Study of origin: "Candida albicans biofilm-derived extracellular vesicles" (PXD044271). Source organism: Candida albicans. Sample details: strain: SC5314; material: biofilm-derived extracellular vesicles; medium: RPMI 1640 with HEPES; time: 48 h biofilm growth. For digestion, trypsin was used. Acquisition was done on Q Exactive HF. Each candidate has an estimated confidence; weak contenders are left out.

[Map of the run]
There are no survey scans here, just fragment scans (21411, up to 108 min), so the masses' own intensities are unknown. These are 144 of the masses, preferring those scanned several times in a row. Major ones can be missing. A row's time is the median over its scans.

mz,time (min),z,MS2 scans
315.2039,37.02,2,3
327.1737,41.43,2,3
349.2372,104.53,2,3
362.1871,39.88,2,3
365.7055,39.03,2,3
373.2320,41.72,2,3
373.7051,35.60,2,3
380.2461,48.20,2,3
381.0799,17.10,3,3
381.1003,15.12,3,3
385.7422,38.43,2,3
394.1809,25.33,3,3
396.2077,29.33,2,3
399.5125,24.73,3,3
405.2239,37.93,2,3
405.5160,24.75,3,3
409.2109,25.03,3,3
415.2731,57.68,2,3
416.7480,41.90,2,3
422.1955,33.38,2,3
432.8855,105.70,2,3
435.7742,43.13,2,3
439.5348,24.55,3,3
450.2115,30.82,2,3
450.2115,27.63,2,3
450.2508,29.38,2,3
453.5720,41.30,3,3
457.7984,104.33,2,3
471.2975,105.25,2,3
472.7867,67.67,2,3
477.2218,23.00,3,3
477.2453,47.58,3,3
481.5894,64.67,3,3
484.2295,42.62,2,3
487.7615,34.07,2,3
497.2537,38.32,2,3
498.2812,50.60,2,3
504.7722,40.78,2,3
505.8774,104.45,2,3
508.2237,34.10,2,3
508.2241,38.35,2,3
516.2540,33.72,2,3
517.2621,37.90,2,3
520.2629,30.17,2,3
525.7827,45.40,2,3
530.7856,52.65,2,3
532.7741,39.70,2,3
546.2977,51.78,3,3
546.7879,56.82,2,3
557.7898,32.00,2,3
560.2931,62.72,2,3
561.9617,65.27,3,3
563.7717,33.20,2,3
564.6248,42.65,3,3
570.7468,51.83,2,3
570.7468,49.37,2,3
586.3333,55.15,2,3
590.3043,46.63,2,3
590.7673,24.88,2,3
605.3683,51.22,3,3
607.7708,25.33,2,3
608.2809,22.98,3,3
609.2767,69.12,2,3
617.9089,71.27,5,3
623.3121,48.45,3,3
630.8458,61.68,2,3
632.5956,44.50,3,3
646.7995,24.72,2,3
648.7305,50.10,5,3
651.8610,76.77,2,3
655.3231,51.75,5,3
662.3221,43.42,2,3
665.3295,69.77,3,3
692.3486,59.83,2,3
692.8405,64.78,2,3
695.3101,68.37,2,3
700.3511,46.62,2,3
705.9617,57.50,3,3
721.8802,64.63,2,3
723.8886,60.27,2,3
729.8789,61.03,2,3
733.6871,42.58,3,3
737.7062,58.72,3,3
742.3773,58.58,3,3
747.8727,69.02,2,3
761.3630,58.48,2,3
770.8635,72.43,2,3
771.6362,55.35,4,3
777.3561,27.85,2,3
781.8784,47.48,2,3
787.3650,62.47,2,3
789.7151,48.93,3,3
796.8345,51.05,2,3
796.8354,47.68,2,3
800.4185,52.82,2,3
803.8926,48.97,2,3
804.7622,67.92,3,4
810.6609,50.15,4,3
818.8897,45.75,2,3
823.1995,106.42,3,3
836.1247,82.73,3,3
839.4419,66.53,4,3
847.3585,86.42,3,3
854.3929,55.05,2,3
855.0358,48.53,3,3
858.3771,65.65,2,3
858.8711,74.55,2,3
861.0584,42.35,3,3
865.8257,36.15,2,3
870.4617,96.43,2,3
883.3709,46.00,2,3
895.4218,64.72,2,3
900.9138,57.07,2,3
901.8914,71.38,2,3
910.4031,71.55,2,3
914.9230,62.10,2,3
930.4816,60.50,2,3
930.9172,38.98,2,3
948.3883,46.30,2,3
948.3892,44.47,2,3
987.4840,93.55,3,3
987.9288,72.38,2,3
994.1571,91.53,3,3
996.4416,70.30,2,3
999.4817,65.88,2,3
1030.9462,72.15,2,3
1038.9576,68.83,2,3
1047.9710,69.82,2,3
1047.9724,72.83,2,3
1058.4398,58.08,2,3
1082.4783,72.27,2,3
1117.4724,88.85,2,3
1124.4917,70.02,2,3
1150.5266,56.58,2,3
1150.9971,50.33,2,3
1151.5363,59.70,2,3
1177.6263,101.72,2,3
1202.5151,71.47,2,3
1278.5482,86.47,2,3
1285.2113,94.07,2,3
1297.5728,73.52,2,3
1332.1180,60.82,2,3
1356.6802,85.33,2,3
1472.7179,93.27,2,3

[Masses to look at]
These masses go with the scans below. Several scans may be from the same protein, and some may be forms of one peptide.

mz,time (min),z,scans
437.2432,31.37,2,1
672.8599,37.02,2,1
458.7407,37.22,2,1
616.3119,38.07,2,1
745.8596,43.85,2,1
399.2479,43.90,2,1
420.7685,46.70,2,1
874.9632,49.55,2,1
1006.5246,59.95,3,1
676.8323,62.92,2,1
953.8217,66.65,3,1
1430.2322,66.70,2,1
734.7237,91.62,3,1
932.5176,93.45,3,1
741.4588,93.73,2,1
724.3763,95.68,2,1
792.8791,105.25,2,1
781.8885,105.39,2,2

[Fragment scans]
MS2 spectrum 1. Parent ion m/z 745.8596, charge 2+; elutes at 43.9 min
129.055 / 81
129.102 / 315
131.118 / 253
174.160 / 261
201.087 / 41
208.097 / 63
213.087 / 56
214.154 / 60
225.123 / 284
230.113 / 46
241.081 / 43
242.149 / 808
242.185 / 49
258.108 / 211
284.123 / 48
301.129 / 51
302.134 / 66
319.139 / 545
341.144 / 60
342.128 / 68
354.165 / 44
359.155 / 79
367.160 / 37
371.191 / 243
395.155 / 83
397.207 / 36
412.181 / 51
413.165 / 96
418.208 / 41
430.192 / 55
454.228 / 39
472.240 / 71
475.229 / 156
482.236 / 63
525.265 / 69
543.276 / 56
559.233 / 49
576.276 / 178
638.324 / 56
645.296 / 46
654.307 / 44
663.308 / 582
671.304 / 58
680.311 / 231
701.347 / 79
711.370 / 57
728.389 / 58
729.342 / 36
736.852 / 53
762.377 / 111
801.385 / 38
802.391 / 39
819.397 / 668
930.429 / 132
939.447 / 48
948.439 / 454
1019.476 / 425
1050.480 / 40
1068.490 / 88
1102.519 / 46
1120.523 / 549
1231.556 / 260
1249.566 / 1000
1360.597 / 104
Hits:
#1 IQETAEGVSTGVHY | high, 99%
From: Protein YOP1 (CAALFM_C208160CA, A0A1D8PI76)
Peak identities: 319.14: y2 | 418.21: y3 | 475.23: y4 | 576.28: y5 | 663.31: y6 | 762.38: y7 | 819.40: y8 | 948.44: y9 | 1019.48: y10 | 1120.52: y11 | 1249.57: y12 | 242.15: b2 | 371.19: b3 | 472.24: b4 | 543.28: b5 | 729.34: b7 | 301.13: y2-H2O | 645.30: y6-H2O | 801.39: y8-H2O | 930.43: y9-H2O | 1102.52: y11-H2O | 1231.56: y12-H2O | 1360.60: y13-NH3 | 680.31: y13-H2O^2 | 225.12: b2-NH3 | 354.17: b3-NH3 | 454.23: b4-H2O | 525.27: b5-H2O | 654.31: b6-H2O | 214.15: a2 | 701.35: a7 | 736.85: prec-H2O^2 | 201.09: int. AE | 230.11: int. QE-CO | 258.11: int. QE | 284.12: int. ETA-H2O | 302.13: int. ETA | 341.14: int. QET-H2O | 359.16: int. QET | 430.19: int. QETA | 802.39: y8-H2O isotope

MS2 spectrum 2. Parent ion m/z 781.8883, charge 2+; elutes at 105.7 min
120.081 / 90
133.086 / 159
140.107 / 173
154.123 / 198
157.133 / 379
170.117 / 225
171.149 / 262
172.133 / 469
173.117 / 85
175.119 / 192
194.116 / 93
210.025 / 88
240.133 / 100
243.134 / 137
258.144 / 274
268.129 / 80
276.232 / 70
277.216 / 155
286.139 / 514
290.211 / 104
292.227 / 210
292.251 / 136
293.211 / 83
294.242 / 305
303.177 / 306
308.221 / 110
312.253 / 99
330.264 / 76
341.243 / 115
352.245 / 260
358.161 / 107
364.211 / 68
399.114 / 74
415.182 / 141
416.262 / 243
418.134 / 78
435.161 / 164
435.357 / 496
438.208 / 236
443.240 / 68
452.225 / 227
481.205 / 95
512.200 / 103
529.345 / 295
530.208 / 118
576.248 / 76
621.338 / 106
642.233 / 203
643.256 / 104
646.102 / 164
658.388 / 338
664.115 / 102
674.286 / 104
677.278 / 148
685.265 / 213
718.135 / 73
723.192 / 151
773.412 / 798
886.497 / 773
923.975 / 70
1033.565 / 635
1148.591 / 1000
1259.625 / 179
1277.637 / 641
Hits:
#1 DGLEDFLDELLQR | high, 99%
From: Extent of cell elongation protein 1 (ECE1, Q07730)
Peak identities: 175.12: y1 | 303.18: y2 | 416.26: y3 | 529.35: y4 | 658.39: y5 | 773.41: y6 | 886.50: y7 | 1033.57: y8 | 1148.59: y9 | 1277.64: y10 | 286.14: b3 | 415.18: b4 | 530.21: b5 | 677.28: b6 | 1259.63: y10-H2O | 268.13: b3-H2O | 512.20: b5-H2O | 258.14: a3 | 243.13: int. LE | 358.16: int. LED | 120.08: Imm-F

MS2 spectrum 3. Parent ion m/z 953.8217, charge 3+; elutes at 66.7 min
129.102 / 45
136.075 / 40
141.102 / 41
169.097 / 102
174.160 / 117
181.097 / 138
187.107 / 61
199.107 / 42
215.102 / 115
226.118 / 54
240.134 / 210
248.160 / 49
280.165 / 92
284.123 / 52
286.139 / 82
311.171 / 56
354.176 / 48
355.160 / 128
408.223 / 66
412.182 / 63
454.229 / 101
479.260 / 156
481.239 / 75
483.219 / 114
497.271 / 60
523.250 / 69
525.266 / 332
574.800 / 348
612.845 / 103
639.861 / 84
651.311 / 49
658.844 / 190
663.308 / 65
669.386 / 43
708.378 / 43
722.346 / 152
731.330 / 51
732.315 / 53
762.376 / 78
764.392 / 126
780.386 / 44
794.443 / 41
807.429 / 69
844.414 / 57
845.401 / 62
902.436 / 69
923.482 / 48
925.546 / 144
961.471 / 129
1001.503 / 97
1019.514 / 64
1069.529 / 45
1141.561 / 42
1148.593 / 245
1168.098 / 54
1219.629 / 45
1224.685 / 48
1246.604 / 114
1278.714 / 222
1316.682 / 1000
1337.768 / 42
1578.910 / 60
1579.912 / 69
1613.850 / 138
Hits:
#1 DVAPAAPAAPADQAPTVPAPQEFNTAITK | fairly high, 90%
From: Extent of cell elongation protein 1 (ECE1, Q07730)
Peak identities: 248.16: y2 | 794.44: y7 | 923.48: y8 | 1148.59: y10 | 574.80: y10^2 | 1219.63: y11 | 1316.68: y12 | 658.84: y12^2 | 708.38: y13^2 | 1613.85: y15 | 807.43: y15^2 | 1168.10: y23^2 | 215.10: b2 | 286.14: b3 | 454.23: b5 | 525.27: b6 | 764.39: b9 | 1246.60: b14 | 129.10: y1-H2O | 187.11: a2 | 497.27: a6 | 141.10: int. AP-CO | 169.10: int. AP | 181.10: int. PT-H2O | 199.11: int. PT | 226.12: int. PQ | 240.13: int. APA | 284.12: int. PAD | 311.17: int. APAA | 355.16: int. PQE | 408.22: int. PAAPA | 412.18: int. PADQ | 479.26: int. PAAPAA | 483.22: int. PADQA | 523.25: int. PAPQE

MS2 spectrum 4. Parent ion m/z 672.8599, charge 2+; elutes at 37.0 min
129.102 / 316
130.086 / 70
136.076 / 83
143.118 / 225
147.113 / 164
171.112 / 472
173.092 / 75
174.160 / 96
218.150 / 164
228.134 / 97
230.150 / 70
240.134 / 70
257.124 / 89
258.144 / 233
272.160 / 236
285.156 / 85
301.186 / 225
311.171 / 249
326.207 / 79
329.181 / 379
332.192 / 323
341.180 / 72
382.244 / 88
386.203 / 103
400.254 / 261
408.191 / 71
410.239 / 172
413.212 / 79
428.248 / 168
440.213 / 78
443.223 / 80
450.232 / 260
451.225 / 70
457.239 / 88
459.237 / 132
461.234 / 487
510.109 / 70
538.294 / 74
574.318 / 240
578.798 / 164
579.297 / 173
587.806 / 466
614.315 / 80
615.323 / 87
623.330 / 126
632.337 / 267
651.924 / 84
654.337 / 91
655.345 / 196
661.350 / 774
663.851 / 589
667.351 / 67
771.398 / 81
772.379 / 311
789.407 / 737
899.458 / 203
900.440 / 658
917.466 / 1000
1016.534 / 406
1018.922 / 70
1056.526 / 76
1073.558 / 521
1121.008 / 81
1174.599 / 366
Hits:
#1 VATGVQQSIENAK | high, 99%
From: Extent of cell elongation protein 1 (ECE1, Q07730)
Peak identities: 147.11: y1 | 218.15: y2 | 332.19: y3 | 461.23: y4 | 574.32: y5 | 661.35: y6 | 789.41: y7 | 917.47: y8 | 459.24: y8^2 | 1016.53: y9 | 1073.56: y10 | 1174.60: y11 | 587.81: y11^2 | 623.33: y12^2 | 171.11: b2 | 272.16: b3 | 329.18: b4 | 428.25: b5 | 771.40: b8 | 129.10: y1-H2O | 130.09: y1-NH3 | 443.22: y4-H2O | 772.38: y7-NH3 | 386.20: y7-H2O^2 | 899.46: y8-H2O | 900.44: y8-NH3 | 450.23: y8-H2O^2 | 1056.53: y10-NH3 | 578.80: y11-H2O^2 | 579.30: y11-NH3^2 | 614.32: y12-H2O^2 | 311.17: b4-H2O | 410.24: b5-H2O | 538.29: b6-H2O | 143.12: a2 | 301.19: a4 | 400.25: a5 | 663.85: prec-H2O^2 | 173.09: int. AT | 228.13: int. VQ | 240.13: int. TGV-H2O | 257.12: int. QQ | 258.14: int. TGV | 285.16: int. GVQ | 413.21: int. GVQQ | 457.24: int. QQSI

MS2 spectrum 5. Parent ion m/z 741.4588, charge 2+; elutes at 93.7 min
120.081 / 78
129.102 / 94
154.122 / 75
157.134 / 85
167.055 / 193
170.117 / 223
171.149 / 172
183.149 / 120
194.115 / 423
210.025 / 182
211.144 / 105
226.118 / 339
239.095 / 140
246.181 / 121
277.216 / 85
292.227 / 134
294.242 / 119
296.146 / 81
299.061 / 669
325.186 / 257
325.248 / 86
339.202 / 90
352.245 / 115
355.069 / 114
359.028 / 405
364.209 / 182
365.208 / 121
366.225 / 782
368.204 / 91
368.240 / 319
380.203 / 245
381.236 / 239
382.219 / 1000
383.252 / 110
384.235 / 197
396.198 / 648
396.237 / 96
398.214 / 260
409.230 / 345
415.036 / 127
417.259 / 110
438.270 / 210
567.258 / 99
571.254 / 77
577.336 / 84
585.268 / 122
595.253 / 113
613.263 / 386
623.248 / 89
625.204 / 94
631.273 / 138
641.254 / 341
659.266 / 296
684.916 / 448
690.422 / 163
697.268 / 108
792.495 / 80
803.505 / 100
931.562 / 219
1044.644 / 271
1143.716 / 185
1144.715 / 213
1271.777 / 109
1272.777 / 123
Hits:
#1 IPQVIQIIMSIVK | high, 99%
From: Extent of cell elongation protein 1 (ECE1, Q07730)
Peak identities: 246.18: y2 | 577.34: y5 | 690.42: y6 | 803.51: y7 | 931.56: y8 | 1044.64: y9 | 1143.72: y10 | 1271.78: y11 | 684.92: y12^2 | 211.14: b2 | 339.20: b3 | 438.27: b4 | 792.50: b7 | 129.10: y1-H2O | 183.15: a2 | 1144.72: y10 isotope | 1272.78: y11 isotope

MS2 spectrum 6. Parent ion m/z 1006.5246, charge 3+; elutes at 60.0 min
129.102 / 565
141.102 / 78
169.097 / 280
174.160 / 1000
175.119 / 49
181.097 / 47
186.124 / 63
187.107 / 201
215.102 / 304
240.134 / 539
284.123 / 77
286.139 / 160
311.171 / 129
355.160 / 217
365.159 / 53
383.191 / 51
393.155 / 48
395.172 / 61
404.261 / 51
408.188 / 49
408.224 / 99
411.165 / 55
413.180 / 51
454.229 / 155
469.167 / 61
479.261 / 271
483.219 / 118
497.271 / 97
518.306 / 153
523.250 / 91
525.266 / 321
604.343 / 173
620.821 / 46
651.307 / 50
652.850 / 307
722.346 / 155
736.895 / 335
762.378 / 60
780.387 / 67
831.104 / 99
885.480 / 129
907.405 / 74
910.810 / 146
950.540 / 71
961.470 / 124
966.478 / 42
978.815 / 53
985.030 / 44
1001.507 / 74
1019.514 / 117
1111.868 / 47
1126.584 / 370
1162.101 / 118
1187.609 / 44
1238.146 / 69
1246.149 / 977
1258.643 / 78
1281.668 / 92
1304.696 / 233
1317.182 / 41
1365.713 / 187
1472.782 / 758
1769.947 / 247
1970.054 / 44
Hits:
#1 DVAPAAPAAPADQAPTVPAPQEFNTAITKR as its M+2 isotope | fairly high, 90%
From: Extent of cell elongation protein 1 (ECE1, Q07730)
Peak identities: 175.12: y1 | 404.26: y3 | 950.54: y8 | 1304.70: y11 | 652.85: y11^2 | 1472.78: y13 | 736.90: y13^2 | 1769.95: y16 | 885.48: y16^2 | 985.03: y18^2 | 1126.58: y21^2 | 1162.10: y22^2 | 1246.15: y24^2 | 1281.67: y25^2 | 1317.18: y26^2 | 1365.71: y27^2 | 910.81: y27^3 | 215.10: b2 | 286.14: b3 | 383.19: b4 | 454.23: b5 | 525.27: b6 | 187.11: a2 | 497.27: a6 | 141.10: int. AP-CO | 169.10: int. AP | 240.13: int. APA | 284.12: int. PAD | 311.17: int. APAA | 355.16: int. PQE | 408.22: int. PAAPA | 479.26: int. PAAPAA | 483.22: int. PADQA | 523.25: int. PAPQE

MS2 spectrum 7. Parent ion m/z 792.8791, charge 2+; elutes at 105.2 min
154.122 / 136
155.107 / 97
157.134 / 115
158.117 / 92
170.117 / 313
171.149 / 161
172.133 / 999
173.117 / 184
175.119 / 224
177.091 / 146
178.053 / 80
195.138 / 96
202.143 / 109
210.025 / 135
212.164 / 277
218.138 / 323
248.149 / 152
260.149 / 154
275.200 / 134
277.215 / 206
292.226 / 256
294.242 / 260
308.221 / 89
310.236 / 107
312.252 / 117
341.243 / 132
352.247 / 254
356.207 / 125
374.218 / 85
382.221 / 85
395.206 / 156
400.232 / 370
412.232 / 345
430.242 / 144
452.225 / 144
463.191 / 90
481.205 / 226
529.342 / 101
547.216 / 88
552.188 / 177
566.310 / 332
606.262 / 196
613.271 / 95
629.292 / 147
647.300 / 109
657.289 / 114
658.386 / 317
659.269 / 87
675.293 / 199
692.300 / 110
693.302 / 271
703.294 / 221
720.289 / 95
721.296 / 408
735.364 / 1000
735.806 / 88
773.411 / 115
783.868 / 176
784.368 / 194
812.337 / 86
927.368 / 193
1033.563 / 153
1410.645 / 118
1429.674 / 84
Hits:
#1 DGLEDFLDELLQR plus a sodium ion in place of a proton (+21.982 Da), site not determined | low, 40%
#2 another sequence or form | low, 60%
From: Extent of cell elongation protein 1 (ECE1, Q07730), if the peptide is right
Peak identities: 175.12: y1 | 529.34: y4 | 658.39: y5 | 773.41: y6 | 1033.56: y8 | 552.19: b5 | 812.34: b7 | 927.37: b8 | 1410.65: b12 | 783.87: prec-H2O^2 | 784.37: prec-NH3^2

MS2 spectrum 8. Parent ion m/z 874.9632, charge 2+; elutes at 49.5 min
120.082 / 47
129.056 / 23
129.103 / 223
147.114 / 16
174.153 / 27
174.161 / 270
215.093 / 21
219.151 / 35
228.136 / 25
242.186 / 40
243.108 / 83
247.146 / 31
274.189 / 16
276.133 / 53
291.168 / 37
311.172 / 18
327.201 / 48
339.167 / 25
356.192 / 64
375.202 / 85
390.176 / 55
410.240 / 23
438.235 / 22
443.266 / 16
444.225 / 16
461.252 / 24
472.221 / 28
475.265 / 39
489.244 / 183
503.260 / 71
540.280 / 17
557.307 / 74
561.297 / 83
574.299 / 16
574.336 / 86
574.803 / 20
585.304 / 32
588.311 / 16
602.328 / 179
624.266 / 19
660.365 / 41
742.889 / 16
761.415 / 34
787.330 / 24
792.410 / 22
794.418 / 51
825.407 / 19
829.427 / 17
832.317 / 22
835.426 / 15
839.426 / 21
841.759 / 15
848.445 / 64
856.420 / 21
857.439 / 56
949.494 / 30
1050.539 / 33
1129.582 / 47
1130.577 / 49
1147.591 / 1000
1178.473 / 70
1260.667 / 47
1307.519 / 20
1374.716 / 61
Hits:
#1 VFQNIPTTSTVGNVSGK | high, 99%
From: glycogenin glucosyltransferase (GLG2, A0A1D8PKH2)
Peak identities: 147.11: y1 | 291.17: y3 | 561.30: y6 | 660.37: y7 | 761.42: y8 | 848.45: y9 | 949.49: y10 | 1050.54: y11 | 1147.59: y12 | 574.30: y12^2 | 1260.67: y13 | 1374.72: y14 | 247.15: b2 | 375.20: b3 | 489.24: b4 | 602.33: b5 | 129.10: y1-H2O | 1129.58: y12-H2O | 742.89: y15-H2O^2 | 472.22: b4-NH3 | 585.30: b5-NH3 | 219.15: a2 | 461.25: a4 | 574.34: a5 | 228.14: int. NI | 243.11: int. QN | 276.13: int. FQ | 356.19: int. QNI | 390.18: int. FQN | 503.26: int. FQNI | 120.08: Imm-F | 574.80: y12^2 isotope | 1130.58: y12-H2O isotope

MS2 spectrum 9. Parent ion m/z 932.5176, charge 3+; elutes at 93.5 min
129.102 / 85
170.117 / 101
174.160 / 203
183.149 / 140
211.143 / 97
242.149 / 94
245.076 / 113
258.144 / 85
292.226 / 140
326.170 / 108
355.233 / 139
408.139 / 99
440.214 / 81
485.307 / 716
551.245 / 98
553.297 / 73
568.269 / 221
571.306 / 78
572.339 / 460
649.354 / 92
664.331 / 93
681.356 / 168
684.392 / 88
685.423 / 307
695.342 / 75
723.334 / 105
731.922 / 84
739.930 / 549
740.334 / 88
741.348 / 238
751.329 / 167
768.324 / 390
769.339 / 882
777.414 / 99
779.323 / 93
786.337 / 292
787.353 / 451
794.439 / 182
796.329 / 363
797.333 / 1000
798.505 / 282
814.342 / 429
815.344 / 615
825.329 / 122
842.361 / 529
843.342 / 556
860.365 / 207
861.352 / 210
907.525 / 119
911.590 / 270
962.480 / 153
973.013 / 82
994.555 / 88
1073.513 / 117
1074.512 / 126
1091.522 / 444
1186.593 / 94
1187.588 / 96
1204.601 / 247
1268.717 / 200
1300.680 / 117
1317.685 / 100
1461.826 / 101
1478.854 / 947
Hits:
#1 QLIESIYDELIPIDNQLILSPLQK | high, 99%
From: glycogenin glucosyltransferase (GLG2, A0A1D8PKH2)
Peak identities: 485.31: y4 | 572.34: y5 | 685.42: y6 | 798.51: y7 | 911.59: y8 | 1268.72: y11 | 1478.85: y13 | 739.93: y13^2 | 242.15: b2 | 355.23: b3 | 571.31: b5 | 684.39: b6 | 962.48: b8 | 1091.52: b9 | 1204.60: b10 | 1317.69: b11 | 129.10: y1-H2O | 258.14: y2-NH3 | 1461.83: y13-NH3 | 553.30: b5-H2O | 1073.51: b9-H2O | 1186.59: b10-H2O | 1187.59: b10-NH3 | 326.17: int. PID | 408.14: int. YDE | 440.21: int. PIDN | 568.27: int. PIDNQ | 681.36: int. PIDNQL | 1074.51: b9-H2O isotope

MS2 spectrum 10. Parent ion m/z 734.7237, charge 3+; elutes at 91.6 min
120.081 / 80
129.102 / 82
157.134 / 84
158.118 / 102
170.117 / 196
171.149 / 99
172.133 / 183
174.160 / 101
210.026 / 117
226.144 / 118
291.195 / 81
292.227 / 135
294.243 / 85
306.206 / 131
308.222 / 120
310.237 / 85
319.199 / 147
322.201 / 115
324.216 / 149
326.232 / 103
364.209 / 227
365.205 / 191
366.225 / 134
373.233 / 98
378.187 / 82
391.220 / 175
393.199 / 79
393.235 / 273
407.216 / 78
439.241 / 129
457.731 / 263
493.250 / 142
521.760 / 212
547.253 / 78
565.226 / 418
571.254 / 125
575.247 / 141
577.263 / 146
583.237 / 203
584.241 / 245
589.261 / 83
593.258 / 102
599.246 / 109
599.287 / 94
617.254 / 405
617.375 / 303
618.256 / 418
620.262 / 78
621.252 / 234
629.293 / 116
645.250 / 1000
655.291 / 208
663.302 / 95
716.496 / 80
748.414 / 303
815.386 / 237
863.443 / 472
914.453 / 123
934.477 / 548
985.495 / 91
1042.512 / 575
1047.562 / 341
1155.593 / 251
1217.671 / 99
Hits:
#1 REDIDSVVAGIIADMPFVVR | high, 99%
From: Extent of cell elongation protein 1 (ECE1, Q07730)
Peak identities: 617.38: y5 | 748.41: y6 | 863.44: y7 | 934.48: y8 | 1047.56: y9 | 1217.67: y11 | 629.29: b5 | 815.39: b7 | 914.45: b8 | 457.73: b8^2 | 985.50: b9 | 493.25: b9^2 | 1042.51: b10 | 521.76: b10^2 | 1155.59: b11 | 120.08: Imm-F

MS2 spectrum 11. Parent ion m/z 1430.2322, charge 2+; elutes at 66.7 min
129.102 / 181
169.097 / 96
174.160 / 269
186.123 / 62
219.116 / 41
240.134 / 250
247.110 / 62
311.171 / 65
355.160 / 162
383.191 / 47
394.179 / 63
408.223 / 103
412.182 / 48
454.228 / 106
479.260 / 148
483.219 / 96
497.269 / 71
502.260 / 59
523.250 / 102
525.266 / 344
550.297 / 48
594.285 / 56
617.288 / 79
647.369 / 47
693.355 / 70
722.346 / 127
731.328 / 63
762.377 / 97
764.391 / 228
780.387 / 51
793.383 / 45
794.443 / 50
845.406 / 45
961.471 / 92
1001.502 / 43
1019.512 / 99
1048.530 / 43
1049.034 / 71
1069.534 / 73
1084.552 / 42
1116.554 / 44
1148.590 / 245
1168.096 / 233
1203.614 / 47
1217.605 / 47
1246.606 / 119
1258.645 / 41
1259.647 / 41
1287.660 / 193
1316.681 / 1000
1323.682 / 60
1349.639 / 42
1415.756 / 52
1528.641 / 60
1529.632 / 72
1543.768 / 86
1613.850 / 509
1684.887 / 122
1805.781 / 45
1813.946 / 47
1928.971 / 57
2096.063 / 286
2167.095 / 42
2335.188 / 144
Same neutral mass as scan 3, at another charge and at about the same time. Shared peaks include that scan's b6, b9, b14, y7, y10, y12, y15 and y23^2.
Hits:
#1 DVAPAAPAAPADQAPTVPAPQEFNTAITK | fairly high, 90%
From: Extent of cell elongation protein 1 (ECE1, Q07730)
Peak identities: 647.37: y6 | 794.44: y7 | 1148.59: y10 | 1316.68: y12 | 1415.76: y13 | 1613.85: y15 | 1684.89: y16 | 2096.06: y20 | 1048.53: y20^2 | 2167.10: y21 | 2335.19: y23 | 1168.10: y23^2 | 1203.61: y24^2 | 1287.66: y26^2 | 383.19: b4 | 454.23: b5 | 525.27: b6 | 693.36: b8 | 764.39: b9 | 1246.61: b14 | 1543.77: b17 | 129.10: y1-H2O | 497.27: a6 | 169.10: int. AP | 240.13: int. APA | 311.17: int. APAA | 355.16: int. PQE | 408.22: int. PAAPA | 412.18: int. PADQ | 479.26: int. PAAPAA | 483.22: int. PADQA | 523.25: int. PAPQE | 1049.03: y20^2 isotope

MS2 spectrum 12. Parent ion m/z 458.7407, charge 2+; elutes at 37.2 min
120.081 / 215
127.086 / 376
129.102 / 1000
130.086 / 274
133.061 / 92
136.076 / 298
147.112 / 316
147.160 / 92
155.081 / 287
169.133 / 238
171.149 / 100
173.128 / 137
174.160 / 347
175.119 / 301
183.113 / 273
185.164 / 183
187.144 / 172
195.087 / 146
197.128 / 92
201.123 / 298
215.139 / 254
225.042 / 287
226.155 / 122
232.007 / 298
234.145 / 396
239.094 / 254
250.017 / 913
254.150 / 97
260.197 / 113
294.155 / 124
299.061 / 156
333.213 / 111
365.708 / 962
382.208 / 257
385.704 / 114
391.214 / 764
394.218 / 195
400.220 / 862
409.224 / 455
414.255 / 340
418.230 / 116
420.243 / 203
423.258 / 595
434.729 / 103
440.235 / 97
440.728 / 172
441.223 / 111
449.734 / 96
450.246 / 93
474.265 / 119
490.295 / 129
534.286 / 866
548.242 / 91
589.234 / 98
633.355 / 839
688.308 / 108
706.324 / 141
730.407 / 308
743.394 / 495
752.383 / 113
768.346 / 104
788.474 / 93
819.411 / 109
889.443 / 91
Hits:
#1 [+42.0106]-SGPVNSVSK | high, 99%
From: fructose-bisphosphatase (FBP1, A0A1D8PKW2)
Peak identities: 147.11: y1 | 234.15: y2 | 333.21: y3 | 420.24: y4 | 534.29: y5 | 633.36: y6 | 730.41: y7 | 365.71: y7^2 | 394.22: y8^2 | 129.10: y1-H2O | 130.09: y1-NH3 | 385.70: y8-NH3^2 | 449.73: prec-H2O^2 | 254.15: int. GPV | 400.22: int. VNSV

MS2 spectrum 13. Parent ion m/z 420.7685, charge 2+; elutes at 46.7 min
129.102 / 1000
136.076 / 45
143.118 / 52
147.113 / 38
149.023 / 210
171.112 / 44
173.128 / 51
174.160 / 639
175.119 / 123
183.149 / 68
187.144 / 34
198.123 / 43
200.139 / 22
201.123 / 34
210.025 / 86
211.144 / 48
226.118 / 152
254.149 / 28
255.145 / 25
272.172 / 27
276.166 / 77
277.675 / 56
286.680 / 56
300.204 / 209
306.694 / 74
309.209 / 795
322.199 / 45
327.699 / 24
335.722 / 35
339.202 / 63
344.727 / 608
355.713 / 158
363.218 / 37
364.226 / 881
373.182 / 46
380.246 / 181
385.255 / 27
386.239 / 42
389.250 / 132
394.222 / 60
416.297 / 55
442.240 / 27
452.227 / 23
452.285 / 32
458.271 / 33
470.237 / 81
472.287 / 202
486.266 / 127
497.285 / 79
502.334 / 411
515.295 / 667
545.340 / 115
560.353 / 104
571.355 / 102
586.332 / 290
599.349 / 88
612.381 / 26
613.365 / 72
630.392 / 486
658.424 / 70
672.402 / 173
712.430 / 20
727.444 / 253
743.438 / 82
Hits:
#1 LPQLITR | high, 99%
From: Extent of cell elongation protein 1 (ECE1, Q07730)
Peak identities: 175.12: y1 | 276.17: y2 | 389.25: y3 | 502.33: y4 | 630.39: y5 | 727.44: y6 | 364.23: y6^2 | 211.14: b2 | 339.20: b3 | 452.29: b4 | 612.38: y5-H2O | 613.37: y5-NH3 | 306.69: y5-H2O^2 | 355.71: y6-NH3^2 | 183.15: a2

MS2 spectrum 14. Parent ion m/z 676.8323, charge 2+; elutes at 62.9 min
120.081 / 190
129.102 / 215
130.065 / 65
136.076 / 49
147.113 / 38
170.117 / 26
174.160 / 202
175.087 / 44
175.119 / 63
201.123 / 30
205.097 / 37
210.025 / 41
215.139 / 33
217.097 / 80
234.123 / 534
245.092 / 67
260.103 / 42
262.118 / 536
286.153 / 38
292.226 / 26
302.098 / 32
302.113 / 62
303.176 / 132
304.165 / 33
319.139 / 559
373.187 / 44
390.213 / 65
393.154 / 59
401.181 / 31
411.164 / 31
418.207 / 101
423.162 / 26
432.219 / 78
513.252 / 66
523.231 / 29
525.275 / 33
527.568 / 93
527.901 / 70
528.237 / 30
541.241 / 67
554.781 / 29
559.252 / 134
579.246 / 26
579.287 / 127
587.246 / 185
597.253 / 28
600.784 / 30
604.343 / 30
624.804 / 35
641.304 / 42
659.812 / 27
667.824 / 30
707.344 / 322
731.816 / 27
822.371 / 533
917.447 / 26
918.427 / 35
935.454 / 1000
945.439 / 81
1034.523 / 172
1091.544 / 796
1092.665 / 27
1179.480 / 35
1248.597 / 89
Hits:
#1 NFGVLDQFEQR | high, 99%
From: Protein YOP1 (CAALFM_C208160CA, A0A1D8PI76)
Peak identities: 175.12: y1 | 303.18: y2 | 432.22: y3 | 579.29: y4 | 707.34: y5 | 822.37: y6 | 935.45: y7 | 1034.52: y8 | 1091.54: y9 | 262.12: b2 | 319.14: b3 | 418.21: b4 | 286.15: y2-NH3 | 917.45: y7-H2O | 918.43: y7-NH3 | 245.09: b2-NH3 | 302.11: b3-NH3 | 401.18: b4-NH3 | 234.12: a2 | 390.21: a4 | 667.82: prec-H2O^2 | 205.10: int. FG | 304.17: int. FGV | 120.08: Imm-F

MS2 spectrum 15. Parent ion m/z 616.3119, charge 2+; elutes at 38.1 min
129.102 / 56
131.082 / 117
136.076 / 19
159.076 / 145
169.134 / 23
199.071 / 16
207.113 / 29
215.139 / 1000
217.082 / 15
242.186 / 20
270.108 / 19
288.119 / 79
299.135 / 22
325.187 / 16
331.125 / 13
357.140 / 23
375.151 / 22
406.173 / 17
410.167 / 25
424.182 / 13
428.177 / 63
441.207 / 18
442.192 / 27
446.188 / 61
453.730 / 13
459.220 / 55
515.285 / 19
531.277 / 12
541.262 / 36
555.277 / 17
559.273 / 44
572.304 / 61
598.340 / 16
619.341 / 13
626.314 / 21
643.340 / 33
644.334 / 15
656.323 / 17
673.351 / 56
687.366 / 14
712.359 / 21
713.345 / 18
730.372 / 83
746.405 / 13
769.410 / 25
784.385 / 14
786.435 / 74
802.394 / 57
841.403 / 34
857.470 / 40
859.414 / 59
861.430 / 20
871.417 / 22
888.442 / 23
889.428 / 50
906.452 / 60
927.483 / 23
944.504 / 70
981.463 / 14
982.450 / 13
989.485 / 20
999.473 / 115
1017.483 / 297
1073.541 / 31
Hits:
#1 SAESALKDSQPV | high, 99%
From: Extent of cell elongation protein 1 (ECE1, Q07730)
Peak identities: 215.14: y2 | 673.35: y6 | 786.44: y7 | 857.47: y8 | 944.50: y9 | 1073.54: y10 | 159.08: b2 | 288.12: b3 | 375.15: b4 | 446.19: b5 | 559.27: b6 | 687.37: b7 | 802.39: b8 | 889.43: b9 | 1017.48: b10 | 325.19: y3-H2O | 656.32: y6-NH3 | 769.41: y7-NH3 | 927.48: y9-NH3 | 270.11: b3-H2O | 357.14: b4-H2O | 428.18: b5-H2O | 541.26: b6-H2O | 784.39: b8-H2O | 871.42: b9-H2O | 999.47: b10-H2O | 131.08: a2 | 531.28: a6 | 861.43: a9 | 989.49: a10 | 199.07: int. ES-H2O | 217.08: int. ES | 242.19: int. LK | 331.13: int. DSQ | 459.22: int. KDSQ

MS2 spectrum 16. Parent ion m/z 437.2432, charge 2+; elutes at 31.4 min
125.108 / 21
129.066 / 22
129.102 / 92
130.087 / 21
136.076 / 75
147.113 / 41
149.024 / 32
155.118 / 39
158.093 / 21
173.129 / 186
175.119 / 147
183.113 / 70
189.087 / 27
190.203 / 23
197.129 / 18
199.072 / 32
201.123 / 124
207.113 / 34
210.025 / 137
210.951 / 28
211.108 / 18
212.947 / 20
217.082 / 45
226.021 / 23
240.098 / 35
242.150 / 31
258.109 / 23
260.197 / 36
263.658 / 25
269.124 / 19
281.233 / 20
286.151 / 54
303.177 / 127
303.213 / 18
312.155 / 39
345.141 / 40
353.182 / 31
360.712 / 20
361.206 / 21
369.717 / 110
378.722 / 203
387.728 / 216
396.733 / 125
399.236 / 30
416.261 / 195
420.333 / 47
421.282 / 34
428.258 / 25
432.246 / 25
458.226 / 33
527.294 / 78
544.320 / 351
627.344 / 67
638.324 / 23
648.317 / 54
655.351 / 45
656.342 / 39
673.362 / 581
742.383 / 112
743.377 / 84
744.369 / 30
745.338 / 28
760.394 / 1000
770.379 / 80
Hits:
#1 LSEQLQR | high, 98%
From: glycogenin glucosyltransferase (GLG2, A0A1D8PKH2)
Peak identities: 175.12: y1 | 303.18: y2 | 416.26: y3 | 544.32: y4 | 673.36: y5 | 760.39: y6 | 201.12: b2 | 458.23: b4 | 158.09: y1-NH3 | 286.15: y2-NH3 | 399.24: y3-NH3 | 527.29: y4-NH3 | 655.35: y5-H2O | 656.34: y5-NH3 | 742.38: y6-H2O | 183.11: b2-H2O | 312.16: b3-H2O | 173.13: a2 | 189.09: int. SE-CO | 199.07: int. SE-H2O | 217.08: int. SE | 240.10: int. EQ-H2O | 242.15: int. QL | 258.11: int. EQ | 345.14: int. SEQ

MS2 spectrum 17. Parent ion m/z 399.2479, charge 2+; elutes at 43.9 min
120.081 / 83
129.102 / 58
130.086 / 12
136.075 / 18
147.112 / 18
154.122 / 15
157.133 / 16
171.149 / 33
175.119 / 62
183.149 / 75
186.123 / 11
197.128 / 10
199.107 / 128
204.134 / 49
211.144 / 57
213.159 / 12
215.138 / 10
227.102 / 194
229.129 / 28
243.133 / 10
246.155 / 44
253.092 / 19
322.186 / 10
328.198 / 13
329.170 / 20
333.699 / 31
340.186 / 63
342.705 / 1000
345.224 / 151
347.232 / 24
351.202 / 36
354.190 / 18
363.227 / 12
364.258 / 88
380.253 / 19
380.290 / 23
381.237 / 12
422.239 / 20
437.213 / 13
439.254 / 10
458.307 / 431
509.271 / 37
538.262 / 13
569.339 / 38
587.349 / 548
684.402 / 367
Hits:
#1 LPEIVAR | high, 99%
From: Extent of cell elongation protein 1 (ECE1, Q07730)
Peak identities: 175.12: y1 | 246.16: y2 | 345.22: y3 | 458.31: y4 | 587.35: y5 | 684.40: y6 | 342.71: y6^2 | 211.14: b2 | 340.19: b3 | 229.13: y2-NH3 | 328.20: y3-NH3 | 569.34: y5-H2O | 333.70: y6-H2O^2 | 183.15: a2 | 199.11: int. PE-CO | 213.16: int. IV | 215.14: int. EI-CO | 227.10: int. PE | 243.13: int. EI | 439.25: int. PEIV

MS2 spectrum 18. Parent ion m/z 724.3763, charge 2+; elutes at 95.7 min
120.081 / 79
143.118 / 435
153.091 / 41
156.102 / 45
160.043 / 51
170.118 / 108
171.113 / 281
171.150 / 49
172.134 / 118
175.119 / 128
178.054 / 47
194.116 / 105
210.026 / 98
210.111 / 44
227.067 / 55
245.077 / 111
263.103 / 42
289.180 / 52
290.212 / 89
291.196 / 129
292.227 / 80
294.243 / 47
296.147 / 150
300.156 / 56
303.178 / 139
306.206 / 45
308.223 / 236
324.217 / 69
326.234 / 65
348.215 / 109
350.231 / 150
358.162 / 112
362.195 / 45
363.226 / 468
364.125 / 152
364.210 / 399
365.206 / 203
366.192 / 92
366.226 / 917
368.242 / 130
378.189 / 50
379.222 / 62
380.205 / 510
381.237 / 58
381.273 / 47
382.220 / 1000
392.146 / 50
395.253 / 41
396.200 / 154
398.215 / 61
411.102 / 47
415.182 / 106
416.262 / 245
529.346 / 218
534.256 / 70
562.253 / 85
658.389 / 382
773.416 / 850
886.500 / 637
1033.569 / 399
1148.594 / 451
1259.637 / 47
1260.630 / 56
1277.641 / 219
Compared with scan 2, the neutral mass is about 115.02 Da lighter. Recurring here: that scan's y3, y4, y5, y6, y7, y8, y9 and y10. Shifted by that mass: that scan's b3 to 171.11 (b2 here), b4 to 300.16 (b3 here), b5 to 415.18 (b4 here), b6 to 562.25 (b5 here).
Hits:
#1 GLEDFLDELLQR | high, 99%
From: Extent of cell elongation protein 1 (ECE1, Q07730)
Peak identities: 175.12: y1 | 303.18: y2 | 416.26: y3 | 529.35: y4 | 658.39: y5 | 773.42: y6 | 886.50: y7 | 1033.57: y8 | 1148.59: y9 | 1277.64: y10 | 171.11: b2 | 300.16: b3 | 415.18: b4 | 562.25: b5 | 1259.64: y10-H2O | 143.12: a2 | 534.26: a5 | 227.07: int. ED-H2O | 245.08: int. ED | 263.10: int. DF | 358.16: int. LED | 392.15: int. EDF | 120.08: Imm-F | 1260.63: y10-H2O isotope

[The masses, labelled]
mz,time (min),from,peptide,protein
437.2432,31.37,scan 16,LSEQLQR,GLG2
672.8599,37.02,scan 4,VATGVQQSIENAK,ECE1
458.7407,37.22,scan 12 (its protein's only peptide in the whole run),[+42.0106]-SGPVNSVSK,FBP1 (rests on one peptide)
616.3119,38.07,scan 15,SAESALKDSQPV,ECE1
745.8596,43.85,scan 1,IQETAEGVSTGVHY,Protein YOP1 (A0A1D8PI76)
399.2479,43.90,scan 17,LPEIVAR,ECE1
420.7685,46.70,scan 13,LPQLITR,ECE1
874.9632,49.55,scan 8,VFQNIPTTSTVGNVSGK,GLG2
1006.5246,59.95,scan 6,DVAPAAPAAPADQAPTVPAPQEFNTAITKR as its M+2 isotope,ECE1
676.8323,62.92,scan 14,NFGVLDQFEQR,Protein YOP1 (A0A1D8PI76)
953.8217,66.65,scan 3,DVAPAAPAAPADQAPTVPAPQEFNTAITK,ECE1
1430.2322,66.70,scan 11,DVAPAAPAAPADQAPTVPAPQEFNTAITK,ECE1
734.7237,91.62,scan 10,REDIDSVVAGIIADMPFVVR,ECE1
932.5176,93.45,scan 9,QLIESIYDELIPIDNQLILSPLQK,GLG2
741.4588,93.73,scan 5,IPQVIQIIMSIVK,ECE1
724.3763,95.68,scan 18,GLEDFLDELLQR,ECE1
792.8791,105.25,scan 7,"DGLEDFLDELLQR and a sodium ion in place of a proton (+21.982 Da), position not fixed by the fragments (only a guess)","ECE1, if the peptide is right"
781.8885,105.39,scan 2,DGLEDFLDELLQR,ECE1

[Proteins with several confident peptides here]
- Scans 1 and 14: 2 peptides of Protein YOP1 (CAALFM_C208160CA, A0A1D8PI76). These scans cover residues 21-31 and 160-173 of its 173 residues.
- Scans 2, 3, 4, 5, 6, 10, 11, 13, 15, 17 and 18: 10 peptides of Extent of cell elongation protein 1 (ECE1, Q07730). These scans cover residues 32-61, 74-86, 93-112, 140-159 and 195-226 of its 271 residues. Scan 7 may belong here too.
- Scans 8, 9 and 16: 3 peptides of glycogenin glucosyltransferase (GLG2, A0A1D8PKH2). These scans cover residues 49-79 and 323-339 of its 361 residues.